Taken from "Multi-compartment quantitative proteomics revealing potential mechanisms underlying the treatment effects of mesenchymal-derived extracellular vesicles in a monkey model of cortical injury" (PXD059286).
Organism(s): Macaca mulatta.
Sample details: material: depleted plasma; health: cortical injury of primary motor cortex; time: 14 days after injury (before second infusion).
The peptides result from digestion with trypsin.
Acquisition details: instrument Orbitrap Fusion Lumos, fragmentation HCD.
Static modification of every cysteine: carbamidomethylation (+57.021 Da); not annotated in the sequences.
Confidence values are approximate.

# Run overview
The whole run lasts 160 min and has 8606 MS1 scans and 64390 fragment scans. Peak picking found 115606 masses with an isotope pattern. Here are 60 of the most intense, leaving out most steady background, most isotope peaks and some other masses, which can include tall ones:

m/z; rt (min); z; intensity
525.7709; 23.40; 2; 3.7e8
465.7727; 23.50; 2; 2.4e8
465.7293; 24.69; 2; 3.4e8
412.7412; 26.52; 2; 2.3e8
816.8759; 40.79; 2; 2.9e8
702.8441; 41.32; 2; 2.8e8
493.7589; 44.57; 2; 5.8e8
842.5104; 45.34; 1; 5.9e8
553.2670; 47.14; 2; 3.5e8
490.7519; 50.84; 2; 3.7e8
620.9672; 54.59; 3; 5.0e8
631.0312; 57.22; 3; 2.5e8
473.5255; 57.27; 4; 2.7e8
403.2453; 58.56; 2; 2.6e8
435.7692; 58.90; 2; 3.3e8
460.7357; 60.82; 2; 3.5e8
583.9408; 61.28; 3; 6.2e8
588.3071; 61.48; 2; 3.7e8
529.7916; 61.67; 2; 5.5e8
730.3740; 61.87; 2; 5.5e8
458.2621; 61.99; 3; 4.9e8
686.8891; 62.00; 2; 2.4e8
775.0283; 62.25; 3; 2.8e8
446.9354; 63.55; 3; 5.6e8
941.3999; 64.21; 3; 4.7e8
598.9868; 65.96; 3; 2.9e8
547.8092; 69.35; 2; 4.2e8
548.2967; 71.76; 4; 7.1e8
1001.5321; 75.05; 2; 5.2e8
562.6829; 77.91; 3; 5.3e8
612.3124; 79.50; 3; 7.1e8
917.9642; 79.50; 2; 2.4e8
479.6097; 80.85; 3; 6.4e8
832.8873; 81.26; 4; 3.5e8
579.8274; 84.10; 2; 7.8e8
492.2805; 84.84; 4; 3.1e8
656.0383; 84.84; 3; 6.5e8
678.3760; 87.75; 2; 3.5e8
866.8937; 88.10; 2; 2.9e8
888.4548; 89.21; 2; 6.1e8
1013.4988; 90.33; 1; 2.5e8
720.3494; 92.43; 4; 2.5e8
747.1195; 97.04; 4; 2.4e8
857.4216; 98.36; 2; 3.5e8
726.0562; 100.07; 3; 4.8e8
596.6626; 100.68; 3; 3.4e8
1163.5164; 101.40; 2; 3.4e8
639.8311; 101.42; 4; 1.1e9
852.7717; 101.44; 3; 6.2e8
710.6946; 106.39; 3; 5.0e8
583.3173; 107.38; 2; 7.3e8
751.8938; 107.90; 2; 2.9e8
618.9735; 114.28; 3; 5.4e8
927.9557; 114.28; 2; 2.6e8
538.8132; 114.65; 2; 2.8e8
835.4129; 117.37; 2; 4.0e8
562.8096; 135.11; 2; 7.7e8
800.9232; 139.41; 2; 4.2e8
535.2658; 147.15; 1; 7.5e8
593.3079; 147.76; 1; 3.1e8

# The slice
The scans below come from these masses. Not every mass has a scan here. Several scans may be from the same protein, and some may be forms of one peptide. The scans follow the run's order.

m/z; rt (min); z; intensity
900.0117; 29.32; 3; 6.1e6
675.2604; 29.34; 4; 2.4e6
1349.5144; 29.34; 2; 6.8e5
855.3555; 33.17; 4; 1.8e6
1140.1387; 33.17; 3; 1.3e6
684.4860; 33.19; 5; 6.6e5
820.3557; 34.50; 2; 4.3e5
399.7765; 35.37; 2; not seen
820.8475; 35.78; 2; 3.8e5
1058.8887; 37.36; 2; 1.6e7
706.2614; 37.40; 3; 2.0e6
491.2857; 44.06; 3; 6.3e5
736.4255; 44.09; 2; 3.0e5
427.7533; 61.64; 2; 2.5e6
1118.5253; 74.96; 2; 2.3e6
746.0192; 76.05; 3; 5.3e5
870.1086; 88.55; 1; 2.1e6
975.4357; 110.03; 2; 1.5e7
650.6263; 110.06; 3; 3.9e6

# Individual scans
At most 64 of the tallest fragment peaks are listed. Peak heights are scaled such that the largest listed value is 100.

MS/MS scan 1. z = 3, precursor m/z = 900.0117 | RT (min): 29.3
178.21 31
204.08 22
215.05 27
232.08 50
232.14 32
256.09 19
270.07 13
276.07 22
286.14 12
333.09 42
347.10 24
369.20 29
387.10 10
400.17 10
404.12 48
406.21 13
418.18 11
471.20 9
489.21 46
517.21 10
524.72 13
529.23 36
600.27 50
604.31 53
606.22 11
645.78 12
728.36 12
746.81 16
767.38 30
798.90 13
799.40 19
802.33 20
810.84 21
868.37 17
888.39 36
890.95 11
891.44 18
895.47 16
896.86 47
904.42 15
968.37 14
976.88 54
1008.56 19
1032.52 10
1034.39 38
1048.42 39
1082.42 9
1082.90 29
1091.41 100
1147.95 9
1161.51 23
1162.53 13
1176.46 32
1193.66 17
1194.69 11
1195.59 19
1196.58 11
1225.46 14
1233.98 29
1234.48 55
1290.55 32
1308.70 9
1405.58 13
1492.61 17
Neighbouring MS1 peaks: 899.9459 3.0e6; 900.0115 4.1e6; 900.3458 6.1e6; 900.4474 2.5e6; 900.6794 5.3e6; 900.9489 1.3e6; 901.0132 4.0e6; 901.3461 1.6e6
ID: ACDGINDCGDQSDELCCKACHGR
Match confidence: 99%
Marked peaks: 232.14 is y2, 369.20 is y3, 529.23 is y4, 600.27 is y5, 728.36 is y6, 1048.42 is y8, 524.72 is y8^2, 1161.51 is y9, 1290.55 is y10, 645.78 is y10^2, 1405.58 is y11, 1492.61 is y12, 746.81 is y12^2, 810.84 is y13^2, 896.86 is y15^2, 976.88 is y16^2, 1034.39 is y17^2, 1091.41 is y18^2, 1147.95 is y19^2, 1176.46 is y20^2, 1233.98 is y21^2, 232.08 is b2, 347.10 is b3, 404.12 is b4, 517.21 is b5, 802.33 is y13-NH3^2, 968.37 is y16-NH3^2, 1082.42 is y18-H2O^2, 1082.90 is y18-NH3^2, 1225.46 is y21-NH3^2, 204.08 is a2, 489.21 is a5, 276.07 is internal CD, 286.14 is internal DGI, 333.09 is internal CDG, 1234.48 is y21^2 iso1
Likely interfering peptide: TTCQDGKLKYPTCVK, 2+, precursor 899.95. Ions: 406.21 is y3, 604.31 is y5, 606.22 is b5, 767.38 is y6, 895.47 is y7, 904.42 is b8, 1008.56 is y8, 1032.52 is b9, 1308.70 is y11

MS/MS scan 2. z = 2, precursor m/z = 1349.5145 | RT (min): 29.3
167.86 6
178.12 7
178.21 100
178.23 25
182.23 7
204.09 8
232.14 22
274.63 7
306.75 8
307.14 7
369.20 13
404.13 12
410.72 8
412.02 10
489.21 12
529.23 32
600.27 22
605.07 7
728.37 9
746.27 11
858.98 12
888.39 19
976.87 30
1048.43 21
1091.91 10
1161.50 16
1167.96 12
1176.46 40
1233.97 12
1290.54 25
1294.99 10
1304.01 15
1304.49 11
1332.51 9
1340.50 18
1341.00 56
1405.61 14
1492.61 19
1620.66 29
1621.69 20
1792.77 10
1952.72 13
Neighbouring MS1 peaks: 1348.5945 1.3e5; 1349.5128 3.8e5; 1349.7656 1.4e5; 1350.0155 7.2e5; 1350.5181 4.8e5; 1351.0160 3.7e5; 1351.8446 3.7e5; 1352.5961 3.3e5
Same neutral mass as scan 1, in a different charge state and at about the same time. The peaks in common include that scan's y5, y6, y8, y9, y10, y12, y16^2 and y20^2.
ID: ACDGINDCGDQSDELCCKACHGR
Match confidence: 99%
Marked peaks: 232.14 is y2, 369.20 is y3, 529.23 is y4, 600.27 is y5, 728.37 is y6, 888.39 is y7, 1048.43 is y8, 1161.50 is y9, 1290.54 is y10, 1492.61 is y12, 1620.66 is y13, 1952.72 is y16, 976.87 is y16^2, 1176.46 is y20^2, 404.13 is b4, 746.27 is b7, 1233.97 is b21^2, 1167.96 is y20-NH3^2, 1340.50 is p-H2O^2, 1341.00 is p-NH3^2

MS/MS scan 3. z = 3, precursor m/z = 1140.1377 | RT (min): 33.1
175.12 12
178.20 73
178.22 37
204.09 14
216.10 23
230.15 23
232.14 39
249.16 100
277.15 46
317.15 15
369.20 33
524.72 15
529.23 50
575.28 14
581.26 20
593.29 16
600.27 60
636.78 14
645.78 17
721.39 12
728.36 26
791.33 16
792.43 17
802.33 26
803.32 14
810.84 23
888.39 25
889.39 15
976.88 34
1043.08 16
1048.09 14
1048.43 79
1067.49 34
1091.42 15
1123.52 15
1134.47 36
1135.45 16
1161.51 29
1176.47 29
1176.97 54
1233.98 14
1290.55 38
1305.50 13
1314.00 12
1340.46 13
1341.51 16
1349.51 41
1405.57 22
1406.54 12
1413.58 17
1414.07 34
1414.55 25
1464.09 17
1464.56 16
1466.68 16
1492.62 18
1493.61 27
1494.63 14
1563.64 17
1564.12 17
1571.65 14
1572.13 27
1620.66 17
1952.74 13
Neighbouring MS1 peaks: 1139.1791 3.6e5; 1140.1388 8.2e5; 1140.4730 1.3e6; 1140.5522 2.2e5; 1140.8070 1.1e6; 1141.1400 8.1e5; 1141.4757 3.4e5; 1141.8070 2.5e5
Relative to scan 2, the neutral mass is about 720.38 Da heavier. Shared peaks include that scan's y8, y9, y10, y12, y13, y16, y16^2 and y20^2.
ID: YISQTKACDGINDCGDQSDELCCKACHGR
Match confidence: 99%
Marked peaks: 175.12 is y1, 232.14 is y2, 369.20 is y3, 529.23 is y4, 600.27 is y5, 728.36 is y6, 888.39 is y7, 1048.43 is y8, 524.72 is y8^2, 1161.51 is y9, 581.26 is y9^2, 1290.55 is y10, 645.78 is y10^2, 1405.57 is y11, 1492.62 is y12, 1620.66 is y13, 810.84 is y13^2, 1952.74 is y16, 976.88 is y16^2, 1091.42 is y18^2, 1176.47 is y20^2, 1233.98 is y21^2, 1314.00 is y22^2, 1349.51 is y23^2, 1413.58 is y24^2, 1464.09 is y25^2, 1571.65 is y27^2, 1048.09 is y27^3, 277.15 is b2, 593.29 is b5, 721.39 is b6, 792.43 is b7, 1067.49 is b9, 1466.68 is b13, 636.78 is y10-H2O^2, 802.33 is y13-NH3^2, 1305.50 is y22-NH3^2, 575.28 is b5-H2O, 1176.97 is b21-H2O^2, 249.16 is a2, 1134.47 is p-NH3^3, 216.10 is internal SQ, 230.15 is internal TK, 317.15 is internal SQT, 1414.07 is y24^2 iso1, 1493.61 is y12 iso1

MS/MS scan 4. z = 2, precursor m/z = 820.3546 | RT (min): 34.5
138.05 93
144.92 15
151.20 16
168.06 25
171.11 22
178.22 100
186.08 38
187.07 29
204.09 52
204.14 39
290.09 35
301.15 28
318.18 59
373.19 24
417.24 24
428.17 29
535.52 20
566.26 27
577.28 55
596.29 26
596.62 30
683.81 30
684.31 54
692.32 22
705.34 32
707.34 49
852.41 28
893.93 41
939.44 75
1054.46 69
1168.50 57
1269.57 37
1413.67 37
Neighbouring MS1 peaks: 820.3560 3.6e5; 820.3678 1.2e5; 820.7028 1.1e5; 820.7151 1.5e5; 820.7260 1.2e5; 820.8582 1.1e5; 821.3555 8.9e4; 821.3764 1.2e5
ID: ADSPTNDSFQCVNGK
Match confidence: 99%
Marked peaks: 204.14 is y2, 318.18 is y3, 417.24 is y4, 577.28 is y5, 705.34 is y6, 852.41 is y7, 939.44 is y8, 1054.46 is y9, 1168.50 is y10, 1269.57 is y11, 683.81 is y12^2, 187.07 is b2, 301.15 is y3-NH3

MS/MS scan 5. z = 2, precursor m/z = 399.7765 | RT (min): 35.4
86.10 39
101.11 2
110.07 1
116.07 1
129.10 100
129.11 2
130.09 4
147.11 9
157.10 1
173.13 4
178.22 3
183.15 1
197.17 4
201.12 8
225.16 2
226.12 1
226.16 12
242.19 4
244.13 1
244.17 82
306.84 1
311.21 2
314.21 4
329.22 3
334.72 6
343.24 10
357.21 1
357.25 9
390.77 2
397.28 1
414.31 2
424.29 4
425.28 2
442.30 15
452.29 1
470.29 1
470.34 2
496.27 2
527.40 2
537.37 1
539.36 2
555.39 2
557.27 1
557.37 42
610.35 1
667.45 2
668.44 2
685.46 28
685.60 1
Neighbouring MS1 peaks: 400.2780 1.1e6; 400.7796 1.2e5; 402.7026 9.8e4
ID: IKSLLPK
Match confidence: 98%
Marked peaks: 147.11 is y1, 244.17 is y2, 357.25 is y3, 470.34 is y4, 557.37 is y5, 685.46 is y6, 343.24 is y6^2, 242.19 is b2, 329.22 is b3, 442.30 is b4, 555.39 is b5, 129.10 is y1-H2O, 130.09 is y1-NH3, 226.16 is y2-H2O, 539.36 is y5-H2O, 667.45 is y6-H2O, 668.44 is y6-NH3, 334.72 is y6-NH3^2, 225.16 is b2-NH3, 311.21 is b3-H2O, 424.29 is b4-H2O, 537.37 is b5-H2O, 414.31 is a4, 527.40 is a5, 390.77 is p-H2O^2, 173.13 is internal SL-CO, 201.12 is internal SL, 314.21 is internal SLL, 86.10 is imm L/I, 101.11 is imm K

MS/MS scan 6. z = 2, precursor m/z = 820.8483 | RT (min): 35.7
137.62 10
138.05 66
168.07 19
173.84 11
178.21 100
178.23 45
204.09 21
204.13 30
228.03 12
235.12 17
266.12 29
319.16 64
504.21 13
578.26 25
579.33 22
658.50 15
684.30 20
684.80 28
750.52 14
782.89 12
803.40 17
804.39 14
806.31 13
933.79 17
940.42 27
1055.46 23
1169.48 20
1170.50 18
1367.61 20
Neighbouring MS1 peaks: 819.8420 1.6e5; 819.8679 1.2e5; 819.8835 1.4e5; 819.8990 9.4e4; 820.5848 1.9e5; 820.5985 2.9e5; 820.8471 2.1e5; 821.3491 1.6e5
Against scan 4, the neutral mass is about 0.99 Da heavier. The peaks in common include that scan's y2. Moved by the same mass, divided by the ion's charge: scan 4's y3 to 319.16, y5 to 578.26, y8 to 940.42, y10 to 1169.48, y12^2 to 684.30.
ID: ADSPTNDSFQCVN(deam)GK
Match confidence: 99%
Marked peaks: 204.13 is y2, 319.16 is y3, 578.26 is y5, 940.42 is y8, 1169.48 is y10, 684.30 is y12^2, 684.80 is y12^2 iso1

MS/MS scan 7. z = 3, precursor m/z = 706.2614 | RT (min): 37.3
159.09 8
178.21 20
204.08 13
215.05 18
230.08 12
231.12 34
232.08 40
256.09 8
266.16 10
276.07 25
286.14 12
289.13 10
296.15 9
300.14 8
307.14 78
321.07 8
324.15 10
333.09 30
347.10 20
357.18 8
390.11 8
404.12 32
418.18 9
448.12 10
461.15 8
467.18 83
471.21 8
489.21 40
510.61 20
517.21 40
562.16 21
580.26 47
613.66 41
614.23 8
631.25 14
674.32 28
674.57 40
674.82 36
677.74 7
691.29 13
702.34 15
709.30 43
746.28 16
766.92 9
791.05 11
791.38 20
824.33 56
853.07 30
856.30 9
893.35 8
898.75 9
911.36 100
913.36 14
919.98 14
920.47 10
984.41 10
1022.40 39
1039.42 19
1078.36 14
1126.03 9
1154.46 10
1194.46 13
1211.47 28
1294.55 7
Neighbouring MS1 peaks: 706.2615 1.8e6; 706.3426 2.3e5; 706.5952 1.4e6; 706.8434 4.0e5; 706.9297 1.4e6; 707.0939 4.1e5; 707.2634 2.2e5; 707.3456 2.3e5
Relative to scan 1, the neutral mass is about 581.25 Da lighter. Recurring here: scan 1's b2, b3, b4 and b5. Shifted by that mass: scan 1's y8 to 467.18 (y3 here), y9 to 580.26 (y4 here), y10 to 709.30 (y5 here), y11 to 824.33 (y6 here), y12 to 911.36 (y7 here).
ID: ACDGINDCGDQSDELCCK
Match confidence: 99%
Marked peaks: 307.14 is y2, 467.18 is y3, 580.26 is y4, 709.30 is y5, 824.33 is y6, 911.36 is y7, 1039.42 is y8, 1154.46 is y9, 1211.47 is y10, 232.08 is b2, 347.10 is b3, 404.12 is b4, 517.21 is b5, 631.25 is b6, 746.28 is b7, 1078.36 is b10, 289.13 is y2-H2O, 691.29 is y5-H2O, 893.35 is y7-H2O, 1022.40 is y8-NH3, 677.74 is y11-NH3^2, 614.23 is b6-NH3, 204.08 is a2, 489.21 is a5, 230.08 is internal ND, 276.07 is internal CD, 286.14 is internal DGI, 321.07 is internal CC, 333.09 is internal CDG, 390.11 is internal NDC, 448.12 is internal DCGD, 461.15 is internal CGDQ

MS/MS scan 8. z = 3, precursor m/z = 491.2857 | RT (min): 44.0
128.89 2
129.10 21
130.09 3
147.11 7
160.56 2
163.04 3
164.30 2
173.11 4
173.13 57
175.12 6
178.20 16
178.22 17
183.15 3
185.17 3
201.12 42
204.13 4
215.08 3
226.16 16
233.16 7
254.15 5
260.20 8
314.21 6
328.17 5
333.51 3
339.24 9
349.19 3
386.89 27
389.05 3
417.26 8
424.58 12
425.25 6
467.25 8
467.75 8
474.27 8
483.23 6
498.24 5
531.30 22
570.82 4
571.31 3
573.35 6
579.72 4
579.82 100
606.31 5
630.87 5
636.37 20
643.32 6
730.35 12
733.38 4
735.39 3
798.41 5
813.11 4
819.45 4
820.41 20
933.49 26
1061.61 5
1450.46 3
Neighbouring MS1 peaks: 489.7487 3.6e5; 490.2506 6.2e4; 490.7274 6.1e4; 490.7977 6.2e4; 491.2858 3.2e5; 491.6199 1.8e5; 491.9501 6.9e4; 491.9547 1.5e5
ID: SLLPKLSCGVKNR
Match confidence: 99%
Marked peaks: 175.12 is y1, 417.26 is y3, 573.35 is y5, 733.38 is y6, 820.41 is y7, 933.49 is y8, 467.25 is y8^2, 531.30 is y9^2, 579.82 is y10^2, 386.89 is y10^3, 636.37 is y11^2, 424.58 is y11^3, 201.12 is b2, 314.21 is b3, 570.82 is y10-H2O^2, 571.31 is y10-NH3^2, 173.13 is a2, 226.16 is internal PK, 339.24 is internal LPK, 467.75 is y8^2 iso1

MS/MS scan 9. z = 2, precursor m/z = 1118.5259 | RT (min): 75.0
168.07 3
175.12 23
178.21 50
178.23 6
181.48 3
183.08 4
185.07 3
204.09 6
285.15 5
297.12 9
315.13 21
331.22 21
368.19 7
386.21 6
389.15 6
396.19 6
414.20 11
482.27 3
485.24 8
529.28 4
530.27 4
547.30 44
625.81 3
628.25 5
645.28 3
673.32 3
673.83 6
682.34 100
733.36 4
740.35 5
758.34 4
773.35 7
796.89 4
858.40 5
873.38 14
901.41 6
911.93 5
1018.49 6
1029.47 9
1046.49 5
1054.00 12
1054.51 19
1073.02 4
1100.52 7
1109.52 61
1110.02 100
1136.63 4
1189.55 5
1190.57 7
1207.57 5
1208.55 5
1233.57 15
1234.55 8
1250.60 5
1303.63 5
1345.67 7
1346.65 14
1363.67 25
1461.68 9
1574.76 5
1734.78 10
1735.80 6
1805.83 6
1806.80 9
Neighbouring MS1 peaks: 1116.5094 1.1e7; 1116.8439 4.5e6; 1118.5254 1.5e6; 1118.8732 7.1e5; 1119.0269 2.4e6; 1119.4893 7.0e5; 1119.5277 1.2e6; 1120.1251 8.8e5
ID: EANVACLDLGFQQGADSERR
Match confidence: 99%
Marked peaks: 175.12 is y1, 331.22 is y2, 547.30 is y4, 733.36 is y6, 1046.49 is y9, 1250.60 is y11, 625.81 is y11^2, 1363.67 is y12, 682.34 is y12^2, 911.93 is y16^2, 1018.49 is y18^2, 1054.00 is y19^2, 315.13 is b3, 414.20 is b4, 485.24 is b5, 758.34 is b7, 873.38 is b8, 1190.57 is b11, 529.28 is y4-H2O, 530.27 is y4-NH3, 773.35 is y7-NH3, 901.41 is y8-NH3, 1029.47 is y9-NH3, 1233.57 is y11-NH3, 1345.67 is y12-H2O, 1346.65 is y12-NH3, 673.83 is y12-NH3^2, 1461.68 is y13-NH3, 1574.76 is y14-NH3, 1734.78 is y15-NH3, 1805.83 is y16-NH3, 183.08 is b2-H2O, 297.12 is b3-H2O, 396.19 is b4-H2O, 628.25 is b6-NH3, 740.35 is b7-H2O, 386.21 is a4, 1109.52 is p-H2O^2, 1110.02 is p-NH3^2, 285.15 is internal ANV, 389.15 is internal CLD, 1054.51 is y19^2 iso1

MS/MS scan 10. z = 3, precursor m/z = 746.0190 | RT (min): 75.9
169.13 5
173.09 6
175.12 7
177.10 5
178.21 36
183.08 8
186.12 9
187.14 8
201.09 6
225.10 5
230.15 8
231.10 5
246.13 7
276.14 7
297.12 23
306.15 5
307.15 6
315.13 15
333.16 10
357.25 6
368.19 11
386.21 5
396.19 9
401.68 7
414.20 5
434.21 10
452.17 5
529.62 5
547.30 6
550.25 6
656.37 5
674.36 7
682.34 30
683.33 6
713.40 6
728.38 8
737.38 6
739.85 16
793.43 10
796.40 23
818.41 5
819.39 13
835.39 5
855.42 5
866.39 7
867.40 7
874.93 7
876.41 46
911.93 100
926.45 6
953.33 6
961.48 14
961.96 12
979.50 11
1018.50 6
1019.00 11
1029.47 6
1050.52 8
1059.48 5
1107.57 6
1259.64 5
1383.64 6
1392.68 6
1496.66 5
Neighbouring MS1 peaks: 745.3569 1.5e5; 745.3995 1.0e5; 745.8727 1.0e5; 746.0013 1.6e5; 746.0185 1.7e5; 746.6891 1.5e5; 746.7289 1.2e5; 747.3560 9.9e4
The same neutral mass as scan 9, at another charge. Recurring here: scan 9's b3, b4, y1, y4, y12^2, y16^2 and y18^2.
ID: EANVACLDLGFQQGADSERR
Match confidence: 90%
Marked peaks: 175.12 is y1, 547.30 is y4, 682.34 is y12^2, 739.85 is y13^2, 796.40 is y14^2, 876.41 is y15^2, 911.93 is y16^2, 1018.50 is y18^2, 201.09 is b2, 315.13 is b3, 414.20 is b4, 1029.47 is y9-NH3, 867.40 is y15-H2O^2, 183.08 is b2-H2O, 297.12 is b3-H2O, 396.19 is b4-H2O, 173.09 is a2, 386.21 is a4, 276.14 is internal FQ, 333.16 is internal GFQ, 1019.00 is y18^2 iso1

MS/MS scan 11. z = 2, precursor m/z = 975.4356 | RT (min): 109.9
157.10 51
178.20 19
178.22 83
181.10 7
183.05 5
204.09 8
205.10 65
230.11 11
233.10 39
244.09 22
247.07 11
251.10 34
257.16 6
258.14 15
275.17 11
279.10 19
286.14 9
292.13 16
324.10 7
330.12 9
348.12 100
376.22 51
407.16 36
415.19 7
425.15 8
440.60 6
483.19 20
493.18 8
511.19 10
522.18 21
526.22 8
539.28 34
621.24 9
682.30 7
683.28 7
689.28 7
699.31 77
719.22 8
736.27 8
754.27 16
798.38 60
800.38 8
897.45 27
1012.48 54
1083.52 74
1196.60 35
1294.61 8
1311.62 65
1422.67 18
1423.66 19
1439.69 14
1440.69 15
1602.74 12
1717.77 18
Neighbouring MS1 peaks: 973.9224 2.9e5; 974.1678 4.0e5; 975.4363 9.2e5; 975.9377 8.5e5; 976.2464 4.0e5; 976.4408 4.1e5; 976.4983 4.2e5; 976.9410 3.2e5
ID: TMDYQDLADVVCYTQK
Match confidence: 99%
Marked peaks: 275.17 is y2, 376.22 is y3, 539.28 is y4, 699.31 is y5, 798.38 is y6, 897.45 is y7, 1012.48 is y8, 1083.52 is y9, 1196.60 is y10, 1311.62 is y11, 1439.69 is y12, 1602.74 is y13, 1717.77 is y14, 233.10 is b2, 348.12 is b3, 511.19 is b4, 754.27 is b6, 257.16 is y2-H2O, 258.14 is y2-NH3, 1294.61 is y11-NH3, 1422.67 is y12-NH3, 330.12 is b3-H2O, 493.18 is b4-H2O, 621.24 is b5-H2O, 205.10 is a2, 483.19 is a4, 230.11 is internal TQ, 244.09 is internal QD, 247.07 is internal MD, 251.10 is internal DY-CO, 279.10 is internal DY, 286.14 is internal ADV, 292.13 is internal YQ, 324.10 is internal CY, 407.16 is internal DYQ, 415.19 is internal DLAD, 425.15 is internal CYT, 522.18 is internal DYQD, 1440.69 is y12 iso1

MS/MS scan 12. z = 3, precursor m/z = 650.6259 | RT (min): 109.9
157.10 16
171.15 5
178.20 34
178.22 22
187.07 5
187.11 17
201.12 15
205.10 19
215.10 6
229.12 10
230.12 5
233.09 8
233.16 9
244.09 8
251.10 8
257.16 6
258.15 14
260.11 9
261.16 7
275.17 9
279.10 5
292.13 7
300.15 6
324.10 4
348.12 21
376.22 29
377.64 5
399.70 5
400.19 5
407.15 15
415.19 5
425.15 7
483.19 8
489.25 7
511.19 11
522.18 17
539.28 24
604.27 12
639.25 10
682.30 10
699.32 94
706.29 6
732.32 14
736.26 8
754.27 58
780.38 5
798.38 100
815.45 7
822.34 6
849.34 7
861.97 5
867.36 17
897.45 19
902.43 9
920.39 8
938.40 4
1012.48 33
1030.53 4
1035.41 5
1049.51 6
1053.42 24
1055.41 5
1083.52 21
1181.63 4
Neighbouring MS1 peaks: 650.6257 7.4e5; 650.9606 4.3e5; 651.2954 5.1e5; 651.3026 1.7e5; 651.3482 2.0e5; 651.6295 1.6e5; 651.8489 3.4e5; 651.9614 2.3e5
The same neutral mass as scan 11, at another charge and at about the same time. Shared peaks include that scan's y2, y3, y4, y5, y6, y7, y8 and y9.
ID: TMDYQDLADVVCYTQK
Match confidence: 99%
Marked peaks: 275.17 is y2, 376.22 is y3, 539.28 is y4, 699.32 is y5, 798.38 is y6, 399.70 is y6^2, 897.45 is y7, 1012.48 is y8, 1083.52 is y9, 233.09 is b2, 348.12 is b3, 511.19 is b4, 639.25 is b5, 754.27 is b6, 867.36 is b7, 938.40 is b8, 1053.42 is b9, 257.16 is y2-H2O, 258.15 is y2-NH3, 780.38 is y6-H2O, 736.26 is b6-H2O, 849.34 is b7-H2O, 920.39 is b8-H2O, 1035.41 is b9-H2O, 205.10 is a2, 483.19 is a4, 187.07 is internal AD, 187.11 is internal DV-CO, 201.12 is internal DL-CO, 215.10 is internal DV, 229.12 is internal DL, 230.12 is internal TQ, 244.09 is internal QD, 251.10 is internal DY-CO, 260.11 is internal VC, 279.10 is internal DY, 292.13 is internal YQ, 300.15 is internal DLA, 324.10 is internal CY, 415.19 is internal DLAD, 425.15 is internal CYT, 522.18 is internal DYQD

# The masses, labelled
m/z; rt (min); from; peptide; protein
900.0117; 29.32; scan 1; ACDGINDCGDQSDELCCKACHGR; Complement factor I (G7MTM3)
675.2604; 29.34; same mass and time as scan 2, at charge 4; ACDGINDCGDQSDELCCKACHGR; Complement factor I (G7MTM3)
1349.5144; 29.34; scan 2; ACDGINDCGDQSDELCCKACHGR; Complement factor I (G7MTM3)
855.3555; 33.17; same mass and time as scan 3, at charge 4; YISQTKACDGINDCGDQSDELCCKACHGR; Complement factor I (G7MTM3)
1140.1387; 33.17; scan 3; YISQTKACDGINDCGDQSDELCCKACHGR; Complement factor I (G7MTM3)
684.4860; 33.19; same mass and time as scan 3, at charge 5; YISQTKACDGINDCGDQSDELCCKACHGR; Complement factor I (G7MTM3)
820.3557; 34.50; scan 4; ADSPTNDSFQCVNGK; Complement factor I (G7MTM3)
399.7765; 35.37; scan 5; IKSLLPK; Complement factor I (G7MTM3)
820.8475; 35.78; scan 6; ADSPTNDSFQCVN(deam)GK; Complement factor I (G7MTM3)
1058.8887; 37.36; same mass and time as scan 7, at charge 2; ACDGINDCGDQSDELCCK; Complement factor I (G7MTM3)
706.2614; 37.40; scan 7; ACDGINDCGDQSDELCCK; Complement factor I (G7MTM3)
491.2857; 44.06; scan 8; SLLPKLSCGVKNR; Complement factor I (G7MTM3)
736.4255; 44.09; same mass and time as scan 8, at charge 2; SLLPKLSCGVKNR; Complement factor I (G7MTM3)
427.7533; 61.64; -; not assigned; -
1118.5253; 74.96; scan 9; EANVACLDLGFQQGADSERR; Complement factor I (G7MTM3)
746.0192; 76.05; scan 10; EANVACLDLGFQQGADSERR; Complement factor I (G7MTM3)
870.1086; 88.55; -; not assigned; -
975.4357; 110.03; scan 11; TMDYQDLADVVCYTQK; Complement factor I (G7MTM3)
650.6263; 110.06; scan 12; TMDYQDLADVVCYTQK; Complement factor I (G7MTM3)

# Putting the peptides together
- Scans 1, 2, 3, 4, 5, 6, 7, 8, 9, 10, 11 and 12: 8 peptides of Complement factor I (EGK_16010, G7MTM3). These scans cover residues 149-168, 203-262 and 326-340 of its 591 residues.